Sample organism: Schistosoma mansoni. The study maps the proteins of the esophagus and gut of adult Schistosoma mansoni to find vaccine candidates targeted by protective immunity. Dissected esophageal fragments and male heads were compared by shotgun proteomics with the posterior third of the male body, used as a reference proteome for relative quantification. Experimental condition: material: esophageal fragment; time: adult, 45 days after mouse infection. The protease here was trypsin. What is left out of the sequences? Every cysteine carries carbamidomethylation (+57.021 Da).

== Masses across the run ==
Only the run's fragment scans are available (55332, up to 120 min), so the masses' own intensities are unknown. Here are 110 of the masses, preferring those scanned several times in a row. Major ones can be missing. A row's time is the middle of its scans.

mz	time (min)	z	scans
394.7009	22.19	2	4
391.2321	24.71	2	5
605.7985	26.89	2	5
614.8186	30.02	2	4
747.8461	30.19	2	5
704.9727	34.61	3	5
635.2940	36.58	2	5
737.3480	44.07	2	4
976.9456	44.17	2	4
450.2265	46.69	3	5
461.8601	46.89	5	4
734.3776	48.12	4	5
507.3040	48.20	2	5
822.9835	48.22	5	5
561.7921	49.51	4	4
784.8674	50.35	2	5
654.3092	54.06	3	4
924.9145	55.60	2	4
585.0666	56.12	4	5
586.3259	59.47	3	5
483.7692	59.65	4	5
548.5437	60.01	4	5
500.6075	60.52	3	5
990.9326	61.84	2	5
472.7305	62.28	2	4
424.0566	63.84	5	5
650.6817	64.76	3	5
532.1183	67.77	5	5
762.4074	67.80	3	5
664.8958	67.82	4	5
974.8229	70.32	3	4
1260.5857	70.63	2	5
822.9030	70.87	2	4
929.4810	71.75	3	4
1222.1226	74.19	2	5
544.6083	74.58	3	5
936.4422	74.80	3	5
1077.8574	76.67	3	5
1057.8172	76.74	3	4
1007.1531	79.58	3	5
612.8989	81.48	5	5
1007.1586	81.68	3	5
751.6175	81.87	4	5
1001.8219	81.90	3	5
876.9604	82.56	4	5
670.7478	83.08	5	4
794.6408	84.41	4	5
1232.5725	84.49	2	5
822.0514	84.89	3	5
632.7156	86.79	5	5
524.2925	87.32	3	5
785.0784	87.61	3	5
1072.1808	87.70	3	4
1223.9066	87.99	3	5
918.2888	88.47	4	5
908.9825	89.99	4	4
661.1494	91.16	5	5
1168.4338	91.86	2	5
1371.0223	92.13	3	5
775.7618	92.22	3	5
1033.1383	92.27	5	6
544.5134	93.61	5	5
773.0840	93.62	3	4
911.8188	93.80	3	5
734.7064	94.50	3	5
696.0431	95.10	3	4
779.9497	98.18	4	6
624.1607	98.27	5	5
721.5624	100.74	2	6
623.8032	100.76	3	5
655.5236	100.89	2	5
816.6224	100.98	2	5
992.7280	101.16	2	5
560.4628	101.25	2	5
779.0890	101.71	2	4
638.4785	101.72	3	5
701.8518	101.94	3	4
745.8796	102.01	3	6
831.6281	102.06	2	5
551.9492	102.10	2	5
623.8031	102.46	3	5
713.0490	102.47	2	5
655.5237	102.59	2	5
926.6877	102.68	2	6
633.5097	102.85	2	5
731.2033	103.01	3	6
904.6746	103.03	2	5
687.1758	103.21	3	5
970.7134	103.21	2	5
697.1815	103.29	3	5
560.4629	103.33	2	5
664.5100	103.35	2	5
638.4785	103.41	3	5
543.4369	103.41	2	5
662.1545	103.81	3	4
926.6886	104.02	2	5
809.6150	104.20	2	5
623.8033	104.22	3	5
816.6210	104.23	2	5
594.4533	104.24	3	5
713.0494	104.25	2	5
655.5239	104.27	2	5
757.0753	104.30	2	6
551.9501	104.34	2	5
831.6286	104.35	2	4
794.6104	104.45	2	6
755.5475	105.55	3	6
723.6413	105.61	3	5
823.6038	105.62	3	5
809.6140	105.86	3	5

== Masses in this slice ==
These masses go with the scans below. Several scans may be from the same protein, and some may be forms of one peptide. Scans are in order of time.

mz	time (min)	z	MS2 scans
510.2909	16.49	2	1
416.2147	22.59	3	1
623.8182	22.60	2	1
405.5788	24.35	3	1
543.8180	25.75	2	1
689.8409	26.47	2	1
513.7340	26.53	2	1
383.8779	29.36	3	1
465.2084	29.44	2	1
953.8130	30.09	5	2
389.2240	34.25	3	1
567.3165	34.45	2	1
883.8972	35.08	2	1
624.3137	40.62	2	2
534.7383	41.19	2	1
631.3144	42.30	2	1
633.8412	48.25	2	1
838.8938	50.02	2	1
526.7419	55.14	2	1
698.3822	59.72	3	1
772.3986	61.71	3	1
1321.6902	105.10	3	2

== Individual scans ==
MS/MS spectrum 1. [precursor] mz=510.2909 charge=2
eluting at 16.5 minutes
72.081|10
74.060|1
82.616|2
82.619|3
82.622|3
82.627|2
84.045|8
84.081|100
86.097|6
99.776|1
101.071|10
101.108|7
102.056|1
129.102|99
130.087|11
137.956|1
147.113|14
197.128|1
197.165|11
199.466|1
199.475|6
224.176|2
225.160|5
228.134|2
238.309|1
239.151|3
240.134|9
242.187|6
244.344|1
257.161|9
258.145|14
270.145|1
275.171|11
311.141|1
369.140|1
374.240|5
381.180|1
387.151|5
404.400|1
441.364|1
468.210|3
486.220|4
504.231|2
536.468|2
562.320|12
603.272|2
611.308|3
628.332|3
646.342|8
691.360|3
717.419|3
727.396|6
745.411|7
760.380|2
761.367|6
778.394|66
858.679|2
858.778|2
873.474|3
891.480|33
Match: KLSESTVQK 0.99
Annotated peaks:
72.081|10 <Imm-V>
74.060|1 <Imm-T>
82.616|2 <?>
82.619|3 <?>
82.622|3 <?>
82.627|2 <?>
84.045|8 <Imm-E-H2O>
84.081|100 <Imm-K-NH3>
86.097|6 <Imm-L/I>
99.776|1 <?>
101.071|10 <Imm-Q>
101.108|7 <a1+>
102.056|1 <Imm-E>
129.102|99 <y1-H2O+>
130.087|11 <y1-NH3+>
137.956|1 <?>
147.113|14 <y1+>
197.128|1 <?>
197.165|11 <?>
199.466|1 <?>
199.475|6 <?>
224.176|2 <b2-H2O+>
225.160|5 <b2-NH3+>
228.134|2 <int. VQ>
238.309|1 <?>
239.151|3 <?>
240.134|9 <?>
242.187|6 <b2+>
244.344|1 <?>
257.161|9 <y2-H2O+>
258.145|14 <y2-NH3+>
270.145|1 <?>
275.171|11 <y2+>
311.141|1 <?>
369.140|1 <?>
374.240|5 <y3+>
381.180|1 <?>
387.151|5 <?>
404.400|1 <?>
441.364|1 <?>
468.210|3 <?>
486.220|4 <?>
504.231|2 <?>
536.468|2 <?>
562.320|12 <y5+>
603.272|2 <?>
611.308|3 <?>
628.332|3 <b6-H2O+>
646.342|8 <b6+>
691.360|3 <y6+>
717.419|3 <a7+>
727.396|6 <b7-H2O+>
745.411|7 <b7+>
760.380|2 <y7-H2O+>
761.367|6 <y7-NH3+>
778.394|66 <y7+>
858.679|2 <?>
858.778|2 <?>
873.474|3 <b8+>
891.480|33 <y8+>

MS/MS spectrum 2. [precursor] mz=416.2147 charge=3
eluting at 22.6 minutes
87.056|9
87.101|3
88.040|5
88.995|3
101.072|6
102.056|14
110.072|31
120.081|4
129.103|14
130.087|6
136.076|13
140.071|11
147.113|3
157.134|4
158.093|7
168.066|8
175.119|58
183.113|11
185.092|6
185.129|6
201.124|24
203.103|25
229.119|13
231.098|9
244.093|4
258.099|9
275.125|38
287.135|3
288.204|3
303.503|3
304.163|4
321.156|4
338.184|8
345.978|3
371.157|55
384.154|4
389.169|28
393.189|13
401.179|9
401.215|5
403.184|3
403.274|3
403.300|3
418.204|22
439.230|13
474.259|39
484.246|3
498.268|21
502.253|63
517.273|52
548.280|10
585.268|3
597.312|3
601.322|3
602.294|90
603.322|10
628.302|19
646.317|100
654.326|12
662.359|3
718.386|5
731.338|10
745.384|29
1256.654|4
Match: HHNIVEVNER 0.99
Annotated peaks:
87.056|9 <Imm-N>
87.101|3 <?>
88.040|5 <?>
88.995|3 <?>
101.072|6 <?>
102.056|14 <Imm-E>
110.072|31 <Imm-H>
120.081|4 <?>
129.103|14 <?>
130.087|6 <?>
136.076|13 <?>
140.071|11 <?>
147.113|3 <?>
157.134|4 <?>
158.093|7 <y1-NH3+>
168.066|8 <?>
175.119|58 <y1+>
183.113|11 <?>
185.092|6 <?>
185.129|6 <?>
201.124|24 <int. VE-CO>
203.103|25 <?>
229.119|13 <int. VE>
231.098|9 <?>
244.093|4 <int. NE>
258.099|9 <?>
275.125|38 <b2+>
287.135|3 <y2-NH3+>
288.204|3 <?>
303.503|3 <?>
304.163|4 <y2+>
321.156|4 <?>
338.184|8 <?>
345.978|3 <?>
371.157|55 <b3-H2O+>
384.154|4 <?>
389.169|28 <b3+>
393.189|13 <?>
401.179|9 <y3-NH3+>
401.215|5 <?>
403.184|3 <?>
403.274|3 <?>
403.300|3 <?>
418.204|22 <y3+>
439.230|13 <?>
474.259|39 <a4+>
484.246|3 <b4-H2O+>
498.268|21 <?>
502.253|63 <b4+>
517.273|52 <y4+>
548.280|10 <?>
585.268|3 <?>
597.312|3 <?>
601.322|3 <b5+>
602.294|90 <?>
603.322|10 <?>
628.302|19 <y5-H2O+>
646.317|100 <y5+>
654.326|12 <?>
662.359|3 <?>
718.386|5 <?>
731.338|10 <?>
745.384|29 <y6+>
1256.654|4 <?>

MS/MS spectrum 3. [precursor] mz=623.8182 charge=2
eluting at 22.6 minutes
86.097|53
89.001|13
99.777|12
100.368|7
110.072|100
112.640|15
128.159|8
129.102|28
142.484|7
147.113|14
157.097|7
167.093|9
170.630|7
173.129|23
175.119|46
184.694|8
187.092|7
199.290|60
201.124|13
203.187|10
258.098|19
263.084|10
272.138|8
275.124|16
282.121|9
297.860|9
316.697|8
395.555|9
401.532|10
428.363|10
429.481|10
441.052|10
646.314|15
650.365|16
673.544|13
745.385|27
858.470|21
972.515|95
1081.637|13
Same neutral mass as scan 2, in a different charge state and at about the same time. Shared peaks include scan 2's b2+, y1+, y5+ and y6+.
Match: HHNIVEVNER 0.99
Annotated peaks:
86.097|53 <Imm-L/I>
89.001|13 <?>
99.777|12 <?>
100.368|7 <?>
110.072|100 <Imm-H>
112.640|15 <?>
128.159|8 <?>
129.102|28 <?>
142.484|7 <?>
147.113|14 <?>
157.097|7 <?>
167.093|9 <?>
170.630|7 <?>
173.129|23 <?>
175.119|46 <y1+>
184.694|8 <?>
187.092|7 <?>
199.290|60 <?>
201.124|13 <?>
203.187|10 <?>
258.098|19 <?>
263.084|10 <?>
272.138|8 <?>
275.124|16 <b2+>
282.121|9 <?>
297.860|9 <?>
316.697|8 <?>
395.555|9 <?>
401.532|10 <?>
428.363|10 <?>
429.481|10 <?>
441.052|10 <?>
646.314|15 <y5+>
650.365|16 <?>
673.544|13 <?>
745.385|27 <y6+>
858.470|21 <y7+>
972.515|95 <y8+>
1081.637|13 <?>

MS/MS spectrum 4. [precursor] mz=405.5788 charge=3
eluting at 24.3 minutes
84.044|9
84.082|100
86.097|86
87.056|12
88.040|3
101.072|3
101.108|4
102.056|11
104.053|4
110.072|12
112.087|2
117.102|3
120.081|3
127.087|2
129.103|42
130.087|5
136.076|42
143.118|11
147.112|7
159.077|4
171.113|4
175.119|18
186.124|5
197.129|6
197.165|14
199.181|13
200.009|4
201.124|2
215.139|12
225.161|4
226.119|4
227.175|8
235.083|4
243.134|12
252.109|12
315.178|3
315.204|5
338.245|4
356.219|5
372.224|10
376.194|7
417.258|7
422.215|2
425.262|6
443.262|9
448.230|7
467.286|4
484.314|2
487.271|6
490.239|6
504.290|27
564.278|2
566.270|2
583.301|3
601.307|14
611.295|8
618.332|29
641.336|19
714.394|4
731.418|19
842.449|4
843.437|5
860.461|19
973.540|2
Match: KILELNSNRK 0.99
Annotated peaks:
84.044|9 <Imm-E-H2O>
84.082|100 <Imm-K-NH3>
86.097|86 <Imm-L/I>
87.056|12 <Imm-N>
88.040|3 <?>
101.072|3 <?>
101.108|4 <a1+>
102.056|11 <Imm-E>
104.053|4 <?>
110.072|12 <?>
112.087|2 <Imm-R-NH3>
117.102|3 <?>
120.081|3 <?>
127.087|2 <?>
129.103|42 <y1-H2O+>
130.087|5 <y1-NH3+>
136.076|42 <?>
143.118|11 <?>
147.112|7 <y1+>
159.077|4 <?>
171.113|4 <?>
175.119|18 <?>
186.124|5 <?>
197.129|6 <?>
197.165|14 <?>
199.181|13 <?>
200.009|4 <?>
201.124|2 <?>
215.139|12 <?>
225.161|4 <b2-NH3+>
226.119|4 <?>
227.175|8 <?>
235.083|4 <?>
243.134|12 <?>
252.109|12 <?>
315.178|3 <?>
315.204|5 <?>
338.245|4 <b3-NH3+>
356.219|5 <b6++>
372.224|10 <?>
376.194|7 <?>
417.258|7 <y3+>
422.215|2 <y7-NH3++>
425.262|6 <?>
443.262|9 <?>
448.230|7 <?>
467.286|4 <b4-NH3+>
484.314|2 <b4+>
487.271|6 <y8++>
490.239|6 <?>
504.290|27 <y4+>
564.278|2 <?>
566.270|2 <?>
583.301|3 <?>
601.307|14 <y5-NH3+>
611.295|8 <?>
618.332|29 <y5+>
641.336|19 <?>
714.394|4 <y6-NH3+>
731.418|19 <y6+>
842.449|4 <y7-H2O+>
843.437|5 <y7-NH3+>
860.461|19 <y7+>
973.540|2 <y8+>
Apparently also in the isolation window: NHPVYYAGPAK/3 at m/z 406.21, with 252.109 is b2+, 315.204 is y3+, 372.224 is y4+, 443.262 is y5+, 448.230 is b4+, 611.295 is b5+

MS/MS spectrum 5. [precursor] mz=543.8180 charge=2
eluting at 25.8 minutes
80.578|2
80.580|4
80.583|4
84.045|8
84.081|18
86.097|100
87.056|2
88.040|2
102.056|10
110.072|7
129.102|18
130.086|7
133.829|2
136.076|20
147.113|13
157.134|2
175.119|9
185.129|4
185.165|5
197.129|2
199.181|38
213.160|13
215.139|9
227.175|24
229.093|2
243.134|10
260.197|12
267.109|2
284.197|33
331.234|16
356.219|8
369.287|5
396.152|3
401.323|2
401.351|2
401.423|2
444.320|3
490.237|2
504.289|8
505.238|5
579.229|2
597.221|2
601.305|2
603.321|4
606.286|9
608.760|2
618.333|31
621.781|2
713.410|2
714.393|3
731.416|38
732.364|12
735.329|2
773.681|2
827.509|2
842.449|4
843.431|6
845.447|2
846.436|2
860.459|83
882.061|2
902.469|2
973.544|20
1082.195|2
Relative to scan 4, the neutral mass is about 128.09 Da lighter. Shared peaks include that scan's y1+, y4+, y5+, y6+, y7+ and y8+. Moved by the same mass: that scan's b4+ to 356.219 (b3+ here).
Match: ILELNSNRK 0.99
Annotated peaks:
80.578|2 <?>
80.580|4 <?>
80.583|4 <?>
84.045|8 <Imm-E-H2O>
84.081|18 <Imm-K-NH3>
86.097|100 <Imm-L/I>
87.056|2 <Imm-N>
88.040|2 <?>
102.056|10 <Imm-E>
110.072|7 <?>
129.102|18 <y1-H2O+>
130.086|7 <y1-NH3+>
133.829|2 <?>
136.076|20 <?>
147.113|13 <y1+>
157.134|2 <?>
175.119|9 <?>
185.129|4 <?>
185.165|5 <?>
197.129|2 <?>
199.181|38 <a2+>
213.160|13 <?>
215.139|9 <int. LE-CO>
227.175|24 <b2+>
229.093|2 <?>
243.134|10 <int. LE>
260.197|12 <?>
267.109|2 <?>
284.197|33 <?>
331.234|16 <?>
356.219|8 <b3+>
369.287|5 <?>
396.152|3 <?>
401.323|2 <?>
401.351|2 <?>
401.423|2 <?>
444.320|3 <?>
490.237|2 <?>
504.289|8 <y4+>
505.238|5 <?>
579.229|2 <?>
597.221|2 <?>
601.305|2 <y5-NH3+>
603.321|4 <?>
606.286|9 <?>
608.760|2 <?>
618.333|31 <y5+>
621.781|2 <?>
713.410|2 <y6-H2O+>
714.393|3 <y6-NH3+>
731.416|38 <y6+>
732.364|12 <?>
735.329|2 <?>
773.681|2 <?>
827.509|2 <?>
842.449|4 <y7-H2O+>
843.431|6 <y7-NH3+>
845.447|2 <?>
846.436|2 <?>
860.459|83 <y7+>
882.061|2 <?>
902.469|2 <?>
973.544|20 <y8+>
1082.195|2 <?>

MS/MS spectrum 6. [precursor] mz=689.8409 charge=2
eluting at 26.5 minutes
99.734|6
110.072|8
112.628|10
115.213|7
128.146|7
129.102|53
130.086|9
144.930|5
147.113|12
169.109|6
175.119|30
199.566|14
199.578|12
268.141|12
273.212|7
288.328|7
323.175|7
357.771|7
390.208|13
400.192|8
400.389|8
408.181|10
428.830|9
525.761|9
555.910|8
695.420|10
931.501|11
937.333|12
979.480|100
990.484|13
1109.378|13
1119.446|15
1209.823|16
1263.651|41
Match: DQRPSYLEQSR 0.90
Annotated peaks:
99.734|6 <?>
110.072|8 <?>
112.628|10 <?>
115.213|7 <?>
128.146|7 <?>
129.102|53 <?>
130.086|9 <?>
144.930|5 <?>
147.113|12 <?>
169.109|6 <?>
175.119|30 <y1+>
199.566|14 <?>
199.578|12 <?>
268.141|12 <?>
273.212|7 <?>
288.328|7 <?>
323.175|7 <?>
357.771|7 <?>
390.208|13 <y3+>
400.192|8 <b3+>
400.389|8 <?>
408.181|10 <?>
428.830|9 <?>
525.761|9 <?>
555.910|8 <?>
695.420|10 <?>
931.501|11 <?>
937.333|12 <?>
979.480|100 <y8+>
990.484|13 <?>
1109.378|13 <?>
1119.446|15 <?>
1209.823|16 <?>
1263.651|41 <?>

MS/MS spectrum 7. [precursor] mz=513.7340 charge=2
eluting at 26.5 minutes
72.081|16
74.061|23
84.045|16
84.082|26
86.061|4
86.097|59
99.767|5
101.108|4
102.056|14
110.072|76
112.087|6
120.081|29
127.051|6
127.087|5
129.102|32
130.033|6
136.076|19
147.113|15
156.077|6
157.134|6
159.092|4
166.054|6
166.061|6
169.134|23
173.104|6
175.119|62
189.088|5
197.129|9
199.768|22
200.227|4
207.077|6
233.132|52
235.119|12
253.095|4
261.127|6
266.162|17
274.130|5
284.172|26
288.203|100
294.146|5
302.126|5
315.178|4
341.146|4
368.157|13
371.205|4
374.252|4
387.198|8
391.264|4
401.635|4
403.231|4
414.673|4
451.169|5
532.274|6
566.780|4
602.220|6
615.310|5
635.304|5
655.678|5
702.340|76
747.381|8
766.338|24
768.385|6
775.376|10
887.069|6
Match: M(+15.99)LSM(+15.99)EDIR 0.99
Annotated peaks:
72.081|16 <?>
74.061|23 <?>
84.045|16 <Imm-E-H2O>
84.082|26 <?>
86.061|4 <?>
86.097|59 <Imm-L/I>
99.767|5 <?>
101.108|4 <?>
102.056|14 <Imm-E>
110.072|76 <?>
112.087|6 <Imm-R-NH3>
120.081|29 <?>
127.051|6 <?>
127.087|5 <?>
129.102|32 <?>
130.033|6 <?>
136.076|19 <?>
147.113|15 <?>
156.077|6 <?>
157.134|6 <?>
159.092|4 <?>
166.054|6 <?>
166.061|6 <?>
169.134|23 <?>
173.104|6 <?>
175.119|62 <y1+>
189.088|5 <?>
197.129|9 <b2-CH4SO+>
199.768|22 <?>
200.227|4 <?>
207.077|6 <?>
233.132|52 <a2+>
235.119|12 <?>
253.095|4 <?>
261.127|6 <b2+>
266.162|17 <?>
274.130|5 <?>
284.172|26 <?>
288.203|100 <y2+>
294.146|5 <?>
302.126|5 <?>
315.178|4 <?>
341.146|4 <?>
368.157|13 <?>
371.205|4 <?>
374.252|4 <?>
387.198|8 <?>
391.264|4 <?>
401.635|4 <?>
403.231|4 <y3+>
414.673|4 <?>
451.169|5 <?>
532.274|6 <y4+>
566.780|4 <?>
602.220|6 <?>
615.310|5 <y5-CH4SO+>
635.304|5 <?>
655.678|5 <?>
702.340|76 <y6-CH4SO+>
747.381|8 <?>
766.338|24 <y6+>
768.385|6 <?>
775.376|10 <?>
887.069|6 <?>

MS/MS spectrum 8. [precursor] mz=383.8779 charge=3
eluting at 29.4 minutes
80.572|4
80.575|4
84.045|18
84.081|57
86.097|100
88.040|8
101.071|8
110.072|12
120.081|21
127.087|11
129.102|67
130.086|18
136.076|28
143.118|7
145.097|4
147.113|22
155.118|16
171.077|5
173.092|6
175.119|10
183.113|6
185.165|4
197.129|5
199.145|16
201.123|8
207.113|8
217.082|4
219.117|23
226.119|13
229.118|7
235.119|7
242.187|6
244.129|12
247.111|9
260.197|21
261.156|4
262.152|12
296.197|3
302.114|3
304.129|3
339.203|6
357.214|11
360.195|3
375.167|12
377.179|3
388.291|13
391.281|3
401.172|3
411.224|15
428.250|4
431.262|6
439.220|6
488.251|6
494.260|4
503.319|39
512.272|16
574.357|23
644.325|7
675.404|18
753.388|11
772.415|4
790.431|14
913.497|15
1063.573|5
Match: M(+15.99)VLDTADKLK 0.99
Annotated peaks:
80.572|4 <?>
80.575|4 <?>
84.045|18 <?>
84.081|57 <Imm-K-NH3>
86.097|100 <Imm-L/I>
88.040|8 <Imm-D>
101.071|8 <?>
110.072|12 <?>
120.081|21 <?>
127.087|11 <?>
129.102|67 <y1-H2O+>
130.086|18 <y1-NH3+>
136.076|28 <?>
143.118|7 <?>
145.097|4 <?>
147.113|22 <y1+>
155.118|16 <?>
171.077|5 <?>
173.092|6 <?>
175.119|10 <?>
183.113|6 <b2-CH4SO+>
185.165|4 <?>
197.129|5 <?>
199.145|16 <?>
201.123|8 <?>
207.113|8 <?>
217.082|4 <?>
219.117|23 <a2+>
226.119|13 <?>
229.118|7 <?>
235.119|7 <?>
242.187|6 <y2-H2O+>
244.129|12 <?>
247.111|9 <b2+>
260.197|21 <y2+>
261.156|4 <?>
262.152|12 <?>
296.197|3 <b3-CH4SO+>
302.114|3 <?>
304.129|3 <?>
339.203|6 <?>
357.214|11 <int. DKL>
360.195|3 <b3+>
375.167|12 <?>
377.179|3 <?>
388.291|13 <y3+>
391.281|3 <?>
401.172|3 <?>
411.224|15 <b4-CH4SO+>
428.250|4 <int. ADKL>
431.262|6 <?>
439.220|6 <?>
488.251|6 <?>
494.260|4 <?>
503.319|39 <y4+>
512.272|16 <b5-CH4SO+>
574.357|23 <y5+>
644.325|7 <?>
675.404|18 <y6+>
753.388|11 <?>
772.415|4 <y7-H2O+>
790.431|14 <y7+>
913.497|15 <?>
1063.573|5 <?>

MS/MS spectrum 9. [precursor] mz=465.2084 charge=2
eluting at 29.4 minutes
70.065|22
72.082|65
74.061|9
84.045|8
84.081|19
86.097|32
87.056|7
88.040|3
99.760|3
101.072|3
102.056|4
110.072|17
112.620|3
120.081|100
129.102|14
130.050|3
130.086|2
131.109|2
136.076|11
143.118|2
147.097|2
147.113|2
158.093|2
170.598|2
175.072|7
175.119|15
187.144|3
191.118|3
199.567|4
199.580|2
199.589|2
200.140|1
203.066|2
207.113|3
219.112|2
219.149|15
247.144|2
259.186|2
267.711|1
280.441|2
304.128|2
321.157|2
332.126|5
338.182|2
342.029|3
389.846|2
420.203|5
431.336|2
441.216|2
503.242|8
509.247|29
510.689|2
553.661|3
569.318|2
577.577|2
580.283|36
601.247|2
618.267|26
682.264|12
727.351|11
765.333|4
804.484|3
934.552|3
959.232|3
Match: DSFAGNYR 0.99
Annotated peaks:
70.065|22 <?>
72.082|65 <?>
74.061|9 <?>
84.045|8 <?>
84.081|19 <?>
86.097|32 <?>
87.056|7 <Imm-N>
88.040|3 <a1+>
99.760|3 <?>
101.072|3 <?>
102.056|4 <?>
110.072|17 <?>
112.620|3 <?>
120.081|100 <Imm-F>
129.102|14 <?>
130.050|3 <?>
130.086|2 <?>
131.109|2 <?>
136.076|11 <Imm-Y>
143.118|2 <?>
147.097|2 <?>
147.113|2 <?>
158.093|2 <y1-NH3+>
170.598|2 <?>
175.072|7 <a2+>
175.119|15 <y1+>
187.144|3 <?>
191.118|3 <?>
199.567|4 <?>
199.580|2 <?>
199.589|2 <?>
200.140|1 <?>
203.066|2 <b2+>
207.113|3 <?>
219.112|2 <?>
219.149|15 <?>
247.144|2 <?>
259.186|2 <?>
267.711|1 <?>
280.441|2 <?>
304.128|2 <?>
321.157|2 <y2-NH3+>
332.126|5 <b3-H2O+>
338.182|2 <y2+>
342.029|3 <?>
389.846|2 <?>
420.203|5 <?>
431.336|2 <?>
441.216|2 <?>
503.242|8 <?>
509.247|29 <y4+>
510.689|2 <?>
553.661|3 <?>
569.318|2 <?>
577.577|2 <?>
580.283|36 <y5+>
601.247|2 <?>
618.267|26 <?>
682.264|12 <?>
727.351|11 <y6+>
765.333|4 <?>
804.484|3 <?>
934.552|3 <?>
959.232|3 <?>

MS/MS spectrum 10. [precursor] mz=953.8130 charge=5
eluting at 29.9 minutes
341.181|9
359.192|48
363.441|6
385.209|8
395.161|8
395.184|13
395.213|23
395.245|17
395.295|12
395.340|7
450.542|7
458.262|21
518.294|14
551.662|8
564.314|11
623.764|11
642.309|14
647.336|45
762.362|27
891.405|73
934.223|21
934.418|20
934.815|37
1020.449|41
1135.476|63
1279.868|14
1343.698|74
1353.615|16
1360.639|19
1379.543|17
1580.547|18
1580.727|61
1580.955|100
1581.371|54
Match: none found

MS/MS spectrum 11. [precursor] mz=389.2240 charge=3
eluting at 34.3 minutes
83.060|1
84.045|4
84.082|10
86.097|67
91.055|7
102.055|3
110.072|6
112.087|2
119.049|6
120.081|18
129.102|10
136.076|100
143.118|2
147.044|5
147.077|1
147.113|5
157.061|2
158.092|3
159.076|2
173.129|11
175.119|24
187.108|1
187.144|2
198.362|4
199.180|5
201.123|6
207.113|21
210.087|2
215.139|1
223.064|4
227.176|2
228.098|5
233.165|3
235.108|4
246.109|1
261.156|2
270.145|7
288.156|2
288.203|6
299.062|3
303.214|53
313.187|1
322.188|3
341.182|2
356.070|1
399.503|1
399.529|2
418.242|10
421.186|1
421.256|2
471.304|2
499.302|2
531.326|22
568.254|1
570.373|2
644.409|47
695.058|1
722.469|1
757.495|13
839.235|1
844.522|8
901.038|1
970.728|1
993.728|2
Match: YASSILLDKR 0.99
Annotated peaks:
83.060|1 <?>
84.045|4 <?>
84.082|10 <Imm-K-NH3>
86.097|67 <Imm-L/I>
91.055|7 <?>
102.055|3 <?>
110.072|6 <?>
112.087|2 <Imm-R-NH3>
119.049|6 <?>
120.081|18 <?>
129.102|10 <?>
136.076|100 <Imm-Y>
143.118|2 <?>
147.044|5 <?>
147.077|1 <?>
147.113|5 <?>
157.061|2 <?>
158.092|3 <y1-NH3+>
159.076|2 <int. AS>
173.129|11 <int. SI-CO>
175.119|24 <y1+>
187.108|1 <?>
187.144|2 <?>
198.362|4 <?>
199.180|5 <int. IL-CO>
201.123|6 <int. SI>
207.113|21 <a2+>
210.087|2 <?>
215.139|1 <?>
223.064|4 <?>
227.176|2 <int. IL>
228.098|5 <int. ASS-H2O>
233.165|3 <?>
235.108|4 <b2+>
246.109|1 <int. ASS>
261.156|2 <?>
270.145|7 <int. SSI-H2O>
288.156|2 <int. SSI>
288.203|6 <?>
299.062|3 <?>
303.214|53 <y2+>
313.187|1 <?>
322.188|3 <?>
341.182|2 <?>
356.070|1 <?>
399.503|1 <?>
399.529|2 <?>
418.242|10 <y3+>
421.186|1 <?>
421.256|2 <?>
471.304|2 <?>
499.302|2 <?>
531.326|22 <y4+>
568.254|1 <?>
570.373|2 <?>
644.409|47 <y5+>
695.058|1 <?>
722.469|1 <?>
757.495|13 <y6+>
839.235|1 <?>
844.522|8 <y7+>
901.038|1 <?>
970.728|1 <?>
993.728|2 <?>

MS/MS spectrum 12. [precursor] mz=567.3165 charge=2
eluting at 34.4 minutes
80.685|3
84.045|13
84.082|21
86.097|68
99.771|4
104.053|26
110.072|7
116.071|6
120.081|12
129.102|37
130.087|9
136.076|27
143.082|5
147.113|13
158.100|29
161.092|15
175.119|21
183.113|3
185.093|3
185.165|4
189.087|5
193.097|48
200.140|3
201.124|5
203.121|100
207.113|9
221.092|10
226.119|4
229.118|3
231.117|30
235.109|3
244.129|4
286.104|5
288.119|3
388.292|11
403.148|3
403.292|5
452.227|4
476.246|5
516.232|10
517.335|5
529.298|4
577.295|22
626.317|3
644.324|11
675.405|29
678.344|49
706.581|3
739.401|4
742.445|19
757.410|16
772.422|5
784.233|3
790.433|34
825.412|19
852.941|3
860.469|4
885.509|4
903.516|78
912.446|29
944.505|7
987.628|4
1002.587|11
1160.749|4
Relative to scan 8, the neutral mass is about 15.99 Da lighter. Shared peaks include that scan's y1+, y3+, y6+ and y7+. Moved by the same mass: that scan's b2+ to 231.117.
Match: MVLDTADKLK 0.99
Annotated peaks:
80.685|3 <?>
84.045|13 <?>
84.082|21 <Imm-K-NH3>
86.097|68 <Imm-L/I>
99.771|4 <?>
104.053|26 <Imm-M>
110.072|7 <?>
116.071|6 <?>
120.081|12 <?>
129.102|37 <y1-H2O+>
130.087|9 <y1-NH3+>
136.076|27 <?>
143.082|5 <?>
147.113|13 <y1+>
158.100|29 <?>
161.092|15 <?>
175.119|21 <?>
183.113|3 <?>
185.093|3 <?>
185.165|4 <?>
189.087|5 <?>
193.097|48 <?>
200.140|3 <?>
201.124|5 <int. LD-CO>
203.121|100 <a2+>
207.113|9 <?>
221.092|10 <?>
226.119|4 <?>
229.118|3 <int. LD>
231.117|30 <b2+>
235.109|3 <?>
244.129|4 <int. DK>
286.104|5 <?>
288.119|3 <int. DTA>
388.292|11 <y3+>
403.148|3 <int. DTAD>
403.292|5 <?>
452.227|4 <?>
476.246|5 <?>
516.232|10 <?>
517.335|5 <?>
529.298|4 <?>
577.295|22 <?>
626.317|3 <?>
644.324|11 <?>
675.405|29 <y6+>
678.344|49 <?>
706.581|3 <?>
739.401|4 <?>
742.445|19 <?>
757.410|16 <?>
772.422|5 <y7-H2O+>
784.233|3 <?>
790.433|34 <y7+>
825.412|19 <?>
852.941|3 <?>
860.469|4 <?>
885.509|4 <y8-H2O+>
903.516|78 <y8+>
912.446|29 <?>
944.505|7 <?>
987.628|4 <?>
1002.587|11 <y9+>
1160.749|4 <?>
Apparently also in the isolation window: GYSFTTTAER/2 at m/z 566.77, with 175.119 is y1+, 221.092 is b2+, 476.246 is y4+, 577.295 is y5+, 678.344 is y6+, 825.412 is y7+, 912.446 is y8+

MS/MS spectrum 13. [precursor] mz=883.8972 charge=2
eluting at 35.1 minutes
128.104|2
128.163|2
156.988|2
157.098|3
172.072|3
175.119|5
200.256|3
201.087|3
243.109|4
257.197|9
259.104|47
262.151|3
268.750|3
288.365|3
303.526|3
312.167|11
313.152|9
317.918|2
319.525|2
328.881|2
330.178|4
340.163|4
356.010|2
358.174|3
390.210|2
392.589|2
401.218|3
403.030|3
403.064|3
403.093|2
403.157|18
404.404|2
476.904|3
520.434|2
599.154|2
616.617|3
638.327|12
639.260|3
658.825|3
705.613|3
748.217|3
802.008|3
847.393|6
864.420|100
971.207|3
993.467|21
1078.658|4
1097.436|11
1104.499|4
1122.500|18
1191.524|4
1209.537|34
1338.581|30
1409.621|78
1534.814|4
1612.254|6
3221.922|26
Match: SNGVAESEEPETFTNR 0.99
Annotated peaks:
128.104|2 <?>
128.163|2 <?>
156.988|2 <?>
157.098|3 <int. GV>
172.072|3 <int. NG>
175.119|5 <y1+>
200.256|3 <?>
201.087|3 <int. AE>
243.109|4 <?>
257.197|9 <?>
259.104|47 <b3+>
262.151|3 <?>
268.750|3 <?>
288.365|3 <?>
303.526|3 <?>
312.167|11 <?>
313.152|9 <?>
317.918|2 <?>
319.525|2 <?>
328.881|2 <?>
330.178|4 <a4+>
340.163|4 <b4-H2O+>
356.010|2 <?>
358.174|3 <b4+>
390.210|2 <y3+>
392.589|2 <?>
401.218|3 <?>
403.030|3 <?>
403.064|3 <?>
403.093|2 <?>
403.157|18 <?>
404.404|2 <?>
476.904|3 <?>
520.434|2 <?>
599.154|2 <?>
616.617|3 <?>
638.327|12 <y5+>
639.260|3 <?>
658.825|3 <?>
705.613|3 <?>
748.217|3 <?>
802.008|3 <?>
847.393|6 <y7-NH3+>
864.420|100 <y7+>
971.207|3 <?>
993.467|21 <y8+>
1078.658|4 <?>
1097.436|11 <?>
1104.499|4 <y9-H2O+>
1122.500|18 <y9+>
1191.524|4 <y10-H2O+>
1209.537|34 <y10+>
1338.581|30 <y11+>
1409.621|78 <y12+>
1534.814|4 <?>
1612.254|6 <?>
3221.922|26 <?>

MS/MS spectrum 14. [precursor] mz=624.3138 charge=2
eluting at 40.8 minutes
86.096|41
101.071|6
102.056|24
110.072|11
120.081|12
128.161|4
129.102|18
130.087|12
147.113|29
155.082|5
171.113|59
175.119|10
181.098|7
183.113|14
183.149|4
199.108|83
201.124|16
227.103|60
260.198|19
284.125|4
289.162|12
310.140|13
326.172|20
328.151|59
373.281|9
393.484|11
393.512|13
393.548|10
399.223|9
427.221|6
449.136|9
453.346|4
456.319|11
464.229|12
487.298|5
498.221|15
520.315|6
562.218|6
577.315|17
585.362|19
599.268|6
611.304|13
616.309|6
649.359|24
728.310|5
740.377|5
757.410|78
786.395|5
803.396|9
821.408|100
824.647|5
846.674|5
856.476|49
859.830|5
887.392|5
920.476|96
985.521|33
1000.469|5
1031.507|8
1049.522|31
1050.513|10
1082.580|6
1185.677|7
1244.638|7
Match: TPEVGDEM(+15.99)LLK 0.99
Annotated peaks:
86.096|41 <Imm-L/I>
101.071|6 <?>
102.056|24 <Imm-E>
110.072|11 <?>
120.081|12 <?>
128.161|4 <?>
129.102|18 <y1-H2O+>
130.087|12 <y1-NH3+>
147.113|29 <y1+>
155.082|5 <?>
171.113|59 <a2+>
175.119|10 <?>
181.098|7 <b2-H2O+>
183.113|14 <?>
183.149|4 <?>
199.108|83 <b2+>
201.124|16 <?>
227.103|60 <int. PE>
260.198|19 <y2+>
284.125|4 <?>
289.162|12 <?>
310.140|13 <b3-H2O+>
326.172|20 <int. PEV>
328.151|59 <b3+>
373.281|9 <y3+>
393.484|11 <?>
393.512|13 <?>
393.548|10 <?>
399.223|9 <a4+>
427.221|6 <b4+>
449.136|9 <int. GDEM(+15.99)>
453.346|4 <?>
456.319|11 <y4-CH4SO+>
464.229|12 <?>
487.298|5 <?>
498.221|15 <int. PEVGD>
520.315|6 <y4+>
562.218|6 <?>
577.315|17 <?>
585.362|19 <y5-CH4SO+>
599.268|6 <b6+>
611.304|13 <?>
616.309|6 <?>
649.359|24 <y5+>
728.310|5 <b7+>
740.377|5 <?>
757.410|78 <y7-CH4SO+>
786.395|5 <?>
803.396|9 <y7-H2O+>
821.408|100 <y7+>
824.647|5 <?>
846.674|5 <?>
856.476|49 <y8-CH4SO+>
859.830|5 <?>
887.392|5 <?>
920.476|96 <y8+>
985.521|33 <y9-CH4SO+>
1000.469|5 <?>
1031.507|8 <y9-H2O+>
1049.522|31 <y9+>
1050.513|10 <?>
1082.580|6 <y10-CH4SO+>
1185.677|7 <?>
1244.638|7 <?>

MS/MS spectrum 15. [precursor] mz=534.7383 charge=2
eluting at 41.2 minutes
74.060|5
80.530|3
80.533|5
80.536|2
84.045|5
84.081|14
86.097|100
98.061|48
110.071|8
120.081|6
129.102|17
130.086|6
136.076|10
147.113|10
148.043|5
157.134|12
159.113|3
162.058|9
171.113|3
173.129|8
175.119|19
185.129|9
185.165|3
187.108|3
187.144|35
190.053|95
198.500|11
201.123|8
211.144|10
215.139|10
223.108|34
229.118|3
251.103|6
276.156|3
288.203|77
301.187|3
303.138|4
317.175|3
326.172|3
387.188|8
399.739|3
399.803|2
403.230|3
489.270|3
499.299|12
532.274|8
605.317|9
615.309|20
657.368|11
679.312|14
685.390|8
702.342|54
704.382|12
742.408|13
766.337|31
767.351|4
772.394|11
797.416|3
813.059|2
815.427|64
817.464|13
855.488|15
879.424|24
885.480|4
Compared with scan 7, this peptide measures about 42.01 Da heavier. Recurring here: scan 7's y1+, y2+, y3+, y4+ and y6+. Shifted by that mass: scan 7's b2+ to 303.138.
Match: (+42.01)-M(+15.99)LSM(+15.99)EDIR 0.99
Annotated peaks:
74.060|5 <?>
80.530|3 <?>
80.533|5 <?>
80.536|2 <?>
84.045|5 <Imm-E-H2O>
84.081|14 <?>
86.097|100 <Imm-L/I>
98.061|48 <?>
110.071|8 <?>
120.081|6 <?>
129.102|17 <?>
130.086|6 <?>
136.076|10 <?>
147.113|10 <?>
148.043|5 <?>
157.134|12 <?>
159.113|3 <?>
162.058|9 <a1+>
171.113|3 <?>
173.129|8 <?>
175.119|19 <y1+>
185.129|9 <?>
185.165|3 <?>
187.108|3 <?>
187.144|35 <?>
190.053|95 <b1+>
198.500|11 <?>
201.123|8 <?>
211.144|10 <?>
215.139|10 <?>
223.108|34 <?>
229.118|3 <?>
251.103|6 <?>
276.156|3 <?>
288.203|77 <y2+>
301.187|3 <?>
303.138|4 <b2+>
317.175|3 <?>
326.172|3 <b3-CH4SO+>
387.188|8 <?>
399.739|3 <?>
399.803|2 <?>
403.230|3 <y3+>
489.270|3 <?>
499.299|12 <?>
532.274|8 <y4+>
605.317|9 <?>
615.309|20 <y5-CH4SO+>
657.368|11 <?>
679.312|14 <y5+>
685.390|8 <?>
702.342|54 <y6-CH4SO+>
704.382|12 <?>
742.408|13 <?>
766.337|31 <y6+>
767.351|4 <?>
772.394|11 <?>
797.416|3 <?>
813.059|2 <?>
815.427|64 <y7-CH4SO+>
817.464|13 <?>
855.488|15 <?>
879.424|24 <y7+>
885.480|4 <?>
Apparently also in the isolation window: ALLDSAPAVGR/2 at m/z 535.30, with 185.129 is b2+, 499.299 is y5+, 657.368 is y7+, 772.394 is y8+, 885.480 is y9+

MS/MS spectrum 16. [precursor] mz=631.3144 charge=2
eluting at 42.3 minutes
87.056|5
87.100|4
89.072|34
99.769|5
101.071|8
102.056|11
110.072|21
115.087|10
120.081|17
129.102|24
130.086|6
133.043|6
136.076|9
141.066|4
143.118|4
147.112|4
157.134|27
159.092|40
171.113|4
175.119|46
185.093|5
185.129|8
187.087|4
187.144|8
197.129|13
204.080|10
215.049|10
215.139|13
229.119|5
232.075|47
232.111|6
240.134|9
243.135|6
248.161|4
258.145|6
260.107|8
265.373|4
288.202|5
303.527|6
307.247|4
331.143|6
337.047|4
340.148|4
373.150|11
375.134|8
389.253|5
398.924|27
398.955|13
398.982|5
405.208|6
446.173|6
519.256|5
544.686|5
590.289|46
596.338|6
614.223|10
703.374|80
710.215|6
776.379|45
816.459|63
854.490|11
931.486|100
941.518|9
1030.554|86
Match: ACVDLLANTER 0.99
Annotated peaks:
87.056|5 <Imm-N>
87.100|4 <?>
89.072|34 <?>
99.769|5 <?>
101.071|8 <?>
102.056|11 <Imm-E>
110.072|21 <?>
115.087|10 <?>
120.081|17 <?>
129.102|24 <?>
130.086|6 <?>
133.043|6 <Imm-C(cam)>
136.076|9 <?>
141.066|4 <?>
143.118|4 <?>
147.112|4 <?>
157.134|27 <int. LA-CO>
159.092|40 <?>
171.113|4 <?>
175.119|46 <y1+>
185.093|5 <?>
185.129|8 <int. LA>
187.087|4 <?>
187.144|8 <?>
197.129|13 <?>
204.080|10 <a2+>
215.049|10 <?>
215.139|13 <?>
229.119|5 <int. DL>
232.075|47 <b2+>
232.111|6 <int. CV-CO>
240.134|9 <?>
243.135|6 <?>
248.161|4 <?>
258.145|6 <?>
260.107|8 <int. CV>
265.373|4 <?>
288.202|5 <?>
303.527|6 <?>
307.247|4 <?>
331.143|6 <b3+>
337.047|4 <?>
340.148|4 <?>
373.150|11 <?>
375.134|8 <int. CVD>
389.253|5 <?>
398.924|27 <?>
398.955|13 <?>
398.982|5 <?>
405.208|6 <y3+>
446.173|6 <b4+>
519.256|5 <y4+>
544.686|5 <?>
590.289|46 <y5+>
596.338|6 <?>
614.223|10 <?>
703.374|80 <y6+>
710.215|6 <?>
776.379|45 <?>
816.459|63 <y7+>
854.490|11 <?>
931.486|100 <y8+>
941.518|9 <?>
1030.554|86 <y9+>

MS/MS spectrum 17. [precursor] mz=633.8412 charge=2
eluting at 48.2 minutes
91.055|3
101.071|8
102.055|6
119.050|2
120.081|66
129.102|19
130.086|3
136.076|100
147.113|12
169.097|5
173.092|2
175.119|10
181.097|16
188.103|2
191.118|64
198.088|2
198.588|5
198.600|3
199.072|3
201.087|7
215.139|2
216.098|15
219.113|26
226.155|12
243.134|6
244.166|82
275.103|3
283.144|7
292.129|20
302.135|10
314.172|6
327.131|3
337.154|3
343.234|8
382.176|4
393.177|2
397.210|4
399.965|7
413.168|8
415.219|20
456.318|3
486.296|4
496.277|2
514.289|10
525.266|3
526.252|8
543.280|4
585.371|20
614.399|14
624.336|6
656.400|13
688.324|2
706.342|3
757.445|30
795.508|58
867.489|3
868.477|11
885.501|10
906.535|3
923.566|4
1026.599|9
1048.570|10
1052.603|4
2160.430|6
Match: AFYQTAELVPK 0.99
Annotated peaks:
91.055|3 <?>
101.071|8 <Imm-Q>
102.055|6 <Imm-E>
119.050|2 <?>
120.081|66 <Imm-F>
129.102|19 <y1-H2O+>
130.086|3 <y1-NH3+>
136.076|100 <Imm-Y>
147.113|12 <y1+>
169.097|5 <?>
173.092|2 <int. TA>
175.119|10 <?>
181.097|16 <?>
188.103|2 <?>
191.118|64 <a2+>
198.088|2 <?>
198.588|5 <?>
198.600|3 <?>
199.072|3 <?>
201.087|7 <int. AE>
215.139|2 <int. EL-CO>
216.098|15 <?>
219.113|26 <b2+>
226.155|12 <y2-H2O+>
243.134|6 <int. EL>
244.166|82 <y2+>
275.103|3 <?>
283.144|7 <?>
292.129|20 <int. YQ>
302.135|10 <int. TAE>
314.172|6 <int. AEL>
327.131|3 <?>
337.154|3 <?>
343.234|8 <y3+>
382.176|4 <b3+>
393.177|2 <int. YQT>
397.210|4 <?>
399.965|7 <?>
413.168|8 <?>
415.219|20 <int. TAEL>
456.318|3 <y4+>
486.296|4 <?>
496.277|2 <?>
514.289|10 <?>
525.266|3 <?>
526.252|8 <?>
543.280|4 <?>
585.371|20 <?>
614.399|14 <?>
624.336|6 <?>
656.400|13 <y6+>
688.324|2 <?>
706.342|3 <?>
757.445|30 <y7+>
795.508|58 <?>
867.489|3 <y8-H2O+>
868.477|11 <y8-NH3+>
885.501|10 <y8+>
906.535|3 <?>
923.566|4 <?>
1026.599|9 <?>
1048.570|10 <y9+>
1052.603|4 <?>
2160.430|6 <?>
Apparently also in the isolation window: NTEQPIPSILR/2 at m/z 634.35, with 175.119 is y1+, 216.098 is b2+, 585.371 is y5+, 795.508 is y7+, 923.566 is y8+, 1052.603 is y9+

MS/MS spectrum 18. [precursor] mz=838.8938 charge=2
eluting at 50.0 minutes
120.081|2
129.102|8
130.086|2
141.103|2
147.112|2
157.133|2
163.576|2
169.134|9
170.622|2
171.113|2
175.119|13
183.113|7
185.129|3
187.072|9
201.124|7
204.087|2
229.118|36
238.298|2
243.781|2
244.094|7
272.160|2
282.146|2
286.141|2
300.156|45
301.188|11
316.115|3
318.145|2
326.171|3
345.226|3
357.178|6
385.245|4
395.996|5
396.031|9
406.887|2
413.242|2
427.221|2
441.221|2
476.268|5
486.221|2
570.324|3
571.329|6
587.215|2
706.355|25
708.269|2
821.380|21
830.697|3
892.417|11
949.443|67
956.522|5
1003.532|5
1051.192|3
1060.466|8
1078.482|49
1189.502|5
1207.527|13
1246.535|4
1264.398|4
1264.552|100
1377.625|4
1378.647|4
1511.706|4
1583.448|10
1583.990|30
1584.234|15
Match: LDALGEEGADTEMGIR 0.99
Annotated peaks:
120.081|2 <?>
129.102|8 <?>
130.086|2 <?>
141.103|2 <?>
147.112|2 <?>
157.133|2 <int. AL-CO>
163.576|2 <?>
169.134|9 <?>
170.622|2 <?>
171.113|2 <int. LG>
175.119|13 <y1+>
183.113|7 <?>
185.129|3 <int. AL>
187.072|9 <int. DA>
201.124|7 <a2+>
204.087|2 <?>
229.118|36 <b2+>
238.298|2 <?>
243.781|2 <?>
244.094|7 <int. GAD>
272.160|2 <a3+>
282.146|2 <b3-H2O+>
286.141|2 <?>
300.156|45 <b3+>
301.188|11 <?>
316.115|3 <int. GEE>
318.145|2 <?>
326.171|3 <?>
345.226|3 <y3+>
357.178|6 <int. DALG>
385.245|4 <a4+>
395.996|5 <?>
396.031|9 <?>
406.887|2 <?>
413.242|2 <b4+>
427.221|2 <?>
441.221|2 <?>
476.268|5 <y4+>
486.221|2 <?>
570.324|3 <?>
571.329|6 <?>
587.215|2 <?>
706.355|25 <y6+>
708.269|2 <?>
821.380|21 <y7+>
830.697|3 <?>
892.417|11 <y8+>
949.443|67 <y9+>
956.522|5 <?>
1003.532|5 <?>
1051.192|3 <?>
1060.466|8 <y10-H2O+>
1078.482|49 <y10+>
1189.502|5 <y11-H2O+>
1207.527|13 <y11+>
1246.535|4 <y12-H2O+>
1264.398|4 <?>
1264.552|100 <y12+>
1377.625|4 <y13+>
1378.647|4 <?>
1511.706|4 <?>
1583.448|10 <?>
1583.990|30 <?>
1584.234|15 <?>

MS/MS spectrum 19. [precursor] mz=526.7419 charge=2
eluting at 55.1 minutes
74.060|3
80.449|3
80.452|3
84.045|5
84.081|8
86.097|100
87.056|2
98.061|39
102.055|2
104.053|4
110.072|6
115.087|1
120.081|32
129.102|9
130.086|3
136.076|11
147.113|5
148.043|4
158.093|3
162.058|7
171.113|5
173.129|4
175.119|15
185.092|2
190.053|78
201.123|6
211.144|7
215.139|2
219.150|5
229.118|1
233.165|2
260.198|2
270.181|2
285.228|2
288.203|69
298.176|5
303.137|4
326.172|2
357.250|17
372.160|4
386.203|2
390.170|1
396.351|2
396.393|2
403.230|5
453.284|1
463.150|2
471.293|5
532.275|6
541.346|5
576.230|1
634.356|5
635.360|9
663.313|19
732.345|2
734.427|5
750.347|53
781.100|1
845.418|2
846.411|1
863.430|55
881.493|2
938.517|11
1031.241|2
Against scan 15, this peptide measures about 15.99 Da lighter. The peaks in common include that scan's b1+, b2+, y1+, y2+, y3+ and y4+. Moved by the same mass: that scan's y5+ to 663.313, y6+ to 750.347, y7+ to 863.430.
Match: (+42.01)-M(+15.99)LSMEDIR 0.99
Annotated peaks:
74.060|3 <?>
80.449|3 <?>
80.452|3 <?>
84.045|5 <Imm-E-H2O>
84.081|8 <?>
86.097|100 <Imm-L/I>
87.056|2 <?>
98.061|39 <?>
102.055|2 <Imm-E>
104.053|4 <Imm-M>
110.072|6 <?>
115.087|1 <?>
120.081|32 <?>
129.102|9 <?>
130.086|3 <?>
136.076|11 <?>
147.113|5 <?>
148.043|4 <?>
158.093|3 <y1-NH3+>
162.058|7 <a1+>
171.113|5 <?>
173.129|4 <int. LS-CO>
175.119|15 <y1+>
185.092|2 <?>
190.053|78 <b1+>
201.123|6 <int. LS>
211.144|7 <?>
215.139|2 <?>
219.150|5 <?>
229.118|1 <int. DI>
233.165|2 <?>
260.198|2 <?>
270.181|2 <?>
285.228|2 <?>
288.203|69 <y2+>
298.176|5 <?>
303.137|4 <b2+>
326.172|2 <b3-CH4SO+>
357.250|17 <?>
372.160|4 <b3-H2O+>
386.203|2 <y3-NH3+>
390.170|1 <b3+>
396.351|2 <?>
396.393|2 <?>
403.230|5 <y3+>
453.284|1 <?>
463.150|2 <int. SMED>
471.293|5 <?>
532.275|6 <y4+>
541.346|5 <?>
576.230|1 <?>
634.356|5 <?>
635.360|9 <?>
663.313|19 <y5+>
732.345|2 <?>
734.427|5 <?>
750.347|53 <y6+>
781.100|1 <?>
845.418|2 <y7-H2O+>
846.411|1 <y7-NH3+>
863.430|55 <y7+>
881.493|2 <?>
938.517|11 <?>
1031.241|2 <?>

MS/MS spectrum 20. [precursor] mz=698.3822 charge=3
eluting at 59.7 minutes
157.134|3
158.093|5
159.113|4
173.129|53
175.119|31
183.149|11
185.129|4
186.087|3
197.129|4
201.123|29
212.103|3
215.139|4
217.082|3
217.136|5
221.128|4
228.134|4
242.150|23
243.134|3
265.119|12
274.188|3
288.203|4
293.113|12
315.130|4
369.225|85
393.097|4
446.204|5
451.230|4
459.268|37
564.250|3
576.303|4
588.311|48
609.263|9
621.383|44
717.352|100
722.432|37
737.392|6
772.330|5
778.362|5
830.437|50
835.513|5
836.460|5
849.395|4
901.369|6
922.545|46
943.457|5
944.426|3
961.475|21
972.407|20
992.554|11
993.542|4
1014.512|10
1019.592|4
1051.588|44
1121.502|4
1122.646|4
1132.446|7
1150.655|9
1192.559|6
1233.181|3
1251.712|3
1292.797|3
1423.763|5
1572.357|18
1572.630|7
Match: TVLQLDGDTVESITPVHLR 0.99
Annotated peaks:
157.134|3 <?>
158.093|5 <y1-NH3+>
159.113|4 <?>
173.129|53 <a2+>
175.119|31 <y1+>
183.149|11 <?>
185.129|4 <?>
186.087|3 <?>
197.129|4 <?>
201.123|29 <b2+>
212.103|3 <?>
215.139|4 <?>
217.082|3 <?>
217.136|5 <?>
221.128|4 <?>
228.134|4 <?>
242.150|23 <?>
243.134|3 <?>
265.119|12 <?>
274.188|3 <?>
288.203|4 <y2+>
293.113|12 <?>
315.130|4 <?>
369.225|85 <?>
393.097|4 <?>
446.204|5 <?>
451.230|4 <?>
459.268|37 <?>
564.250|3 <?>
576.303|4 <?>
588.311|48 <?>
609.263|9 <?>
621.383|44 <y5+>
717.352|100 <?>
722.432|37 <y6+>
737.392|6 <?>
772.330|5 <?>
778.362|5 <?>
830.437|50 <?>
835.513|5 <y7+>
836.460|5 <?>
849.395|4 <?>
901.369|6 <?>
922.545|46 <y8+>
943.457|5 <?>
944.426|3 <?>
961.475|21 <?>
972.407|20 <?>
992.554|11 <?>
993.542|4 <?>
1014.512|10 <?>
1019.592|4 <?>
1051.588|44 <y9+>
1121.502|4 <?>
1122.646|4 <?>
1132.446|7 <?>
1150.655|9 <y10+>
1192.559|6 <?>
1233.181|3 <?>
1251.712|3 <y11+>
1292.797|3 <?>
1423.763|5 <y13+>
1572.357|18 <?>
1572.630|7 <?>
Apparently also in the isolation window: GPGAYYYEACMLEEGQVR/3 at m/z 698.31, with 212.103 is b3+, 274.188 is y2+, 446.204 is b5+, 459.268 is y4+, 588.311 is y5+, 609.263 is b6+, 717.352 is y6+, 772.330 is b7+, 830.437 is y7+, 901.369 is b8+, 961.475 is y8+, 972.407 is b9+, 1121.502 is y9+, 1132.446 is b10+

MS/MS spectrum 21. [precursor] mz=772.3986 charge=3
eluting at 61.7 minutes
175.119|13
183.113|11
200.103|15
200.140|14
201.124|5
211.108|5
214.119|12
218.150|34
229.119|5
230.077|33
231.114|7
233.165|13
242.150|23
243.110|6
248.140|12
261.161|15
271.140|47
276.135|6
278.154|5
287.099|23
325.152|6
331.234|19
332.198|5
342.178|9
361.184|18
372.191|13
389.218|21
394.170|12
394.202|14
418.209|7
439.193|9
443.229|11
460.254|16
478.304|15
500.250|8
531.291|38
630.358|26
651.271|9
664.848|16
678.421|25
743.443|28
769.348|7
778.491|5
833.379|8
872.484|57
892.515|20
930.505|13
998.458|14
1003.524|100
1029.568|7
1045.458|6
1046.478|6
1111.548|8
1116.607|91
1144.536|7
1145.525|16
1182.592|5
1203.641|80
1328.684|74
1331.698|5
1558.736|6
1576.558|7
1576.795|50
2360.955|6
Match: AAQFLQVNDPDSHDVSIFLAK 0.90
Annotated peaks:
175.119|13 <?>
183.113|11 <?>
200.103|15 <?>
200.140|14 <y2-H2O+>
201.124|5 <y2-NH3+>
211.108|5 <?>
214.119|12 <?>
218.150|34 <y2+>
229.119|5 <?>
230.077|33 <?>
231.114|7 <?>
233.165|13 <?>
242.150|23 <?>
243.110|6 <?>
248.140|12 <?>
261.161|15 <?>
271.140|47 <b3+>
276.135|6 <?>
278.154|5 <?>
287.099|23 <?>
325.152|6 <?>
331.234|19 <y3+>
332.198|5 <int. FLA>
342.178|9 <int. QVN>
361.184|18 <?>
372.191|13 <?>
389.218|21 <int. QFL>
394.170|12 <?>
394.202|14 <?>
418.209|7 <b4+>
439.193|9 <int. SHDV>
443.229|11 <?>
460.254|16 <int. AQFL>
478.304|15 <y4+>
500.250|8 <?>
531.291|38 <b5+>
630.358|26 <?>
651.271|9 <int. PDSHDV>
664.848|16 <y12++>
678.421|25 <y6+>
743.443|28 <?>
769.348|7 <?>
778.491|5 <?>
833.379|8 <?>
872.484|57 <?>
892.515|20 <y8+>
930.505|13 <?>
998.458|14 <?>
1003.524|100 <?>
1029.568|7 <y9+>
1045.458|6 <?>
1046.478|6 <?>
1111.548|8 <?>
1116.607|91 <y10+>
1144.536|7 <?>
1145.525|16 <?>
1182.592|5 <?>
1203.641|80 <?>
1328.684|74 <y12+>
1331.698|5 <?>
1558.736|6 <?>
1576.558|7 <?>
1576.795|50 <?>
2360.955|6 <?>

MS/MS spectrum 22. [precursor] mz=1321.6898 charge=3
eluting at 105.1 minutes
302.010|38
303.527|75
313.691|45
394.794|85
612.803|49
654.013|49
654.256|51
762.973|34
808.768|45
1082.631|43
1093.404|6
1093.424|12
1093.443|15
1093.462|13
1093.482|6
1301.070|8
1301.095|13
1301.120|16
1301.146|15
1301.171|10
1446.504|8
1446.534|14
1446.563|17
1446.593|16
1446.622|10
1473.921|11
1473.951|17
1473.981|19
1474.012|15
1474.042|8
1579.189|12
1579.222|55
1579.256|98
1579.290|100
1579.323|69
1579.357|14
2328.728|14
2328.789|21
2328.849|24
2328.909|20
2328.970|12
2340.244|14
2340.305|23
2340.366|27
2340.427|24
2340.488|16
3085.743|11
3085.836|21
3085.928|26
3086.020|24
Match: no reliable match

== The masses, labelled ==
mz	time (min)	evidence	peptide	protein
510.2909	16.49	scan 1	KLSESTVQK	Putative calmodulin (CaM) (G4VR84)
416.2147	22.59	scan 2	HHNIVEVNER	Serine/arginine repetitive matrix protein 2 (A0A5K4F856)
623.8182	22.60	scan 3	HHNIVEVNER	Serine/arginine repetitive matrix protein 2 (A0A5K4F856)
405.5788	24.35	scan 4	KILELNSNRK	Putative calmodulin (CaM) (G4VR84)
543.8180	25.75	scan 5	ILELNSNRK	Putative calmodulin (CaM) (G4VR84)
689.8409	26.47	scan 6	DQRPSYLEQSR	Serine/arginine repetitive matrix protein 2 (A0A5K4F856)
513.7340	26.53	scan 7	M(+15.99)LSM(+15.99)EDIR	Putative calmodulin (CaM) (G4VR84)
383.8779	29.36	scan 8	M(+15.99)VLDTADKLK	Uncharacterized protein (A0A3Q0KJH5)
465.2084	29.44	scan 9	DSFAGNYR	Serine/arginine repetitive matrix protein 2 (A0A5K4F856)
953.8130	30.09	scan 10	unknown	-
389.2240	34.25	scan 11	YASSILLDKR	P53 inducible protein-related (A0A3Q0KQ23)
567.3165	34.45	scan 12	MVLDTADKLK	Uncharacterized protein (A0A3Q0KJH5)
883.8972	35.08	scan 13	SNGVAESEEPETFTNR	Serine/arginine repetitive matrix protein 2 (A0A5K4F856)
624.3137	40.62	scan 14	TPEVGDEM(+15.99)LLK	Uncharacterized protein (A0A3Q0KJH5)
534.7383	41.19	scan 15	(+42.01)-M(+15.99)LSM(+15.99)EDIR	Putative calmodulin (CaM) (G4VR84)
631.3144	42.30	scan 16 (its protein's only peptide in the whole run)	ACVDLLANTER	Osteopetrosis associated transmembrane protein (G4LX15) (rests on one peptide)
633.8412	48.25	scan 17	AFYQTAELVPK	F-ATPase gamma subunit (G4LVB6)
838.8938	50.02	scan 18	LDALGEEGADTEMGIR	Nop domain-containing protein (A0A5K4F2Q5)
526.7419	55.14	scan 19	(+42.01)-M(+15.99)LSMEDIR	Putative calmodulin (CaM) (G4VR84)
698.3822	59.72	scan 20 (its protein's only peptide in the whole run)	TVLQLDGDTVESITPVHLR	Putative phospholipase DDHD1 (A0A5K4EQ94) (rests on one peptide)
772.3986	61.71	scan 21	AAQFLQVNDPDSHDVSIFLAK	P53 inducible protein-related (A0A3Q0KQ23)
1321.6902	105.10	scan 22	unknown	-

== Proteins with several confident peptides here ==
- Scans 1, 4, 5, 7, 15 and 19: 4 peptides of Putative calmodulin (CaM) (G4VR84). These scans cover residues 1-8 and 29-46 of its 70 residues.
- Scans 2, 3, 6, 9 and 13: 4 peptides of Serine/arginine repetitive matrix protein 2 (A0A5K4F856). These scans cover residues 179-194, 365-385 and 387-394 of its 723 residues.
- Scans 8, 12 and 14: 2 peptides of Uncharacterized protein (A0A3Q0KJH5). These scans cover residues 21-31 and 33-42 of its 94 residues.
- Scans 11 and 21: 2 peptides of P53 inducible protein-related (A0A3Q0KQ23). These scans cover residues 195-215 and 775-784 of its 1347 residues.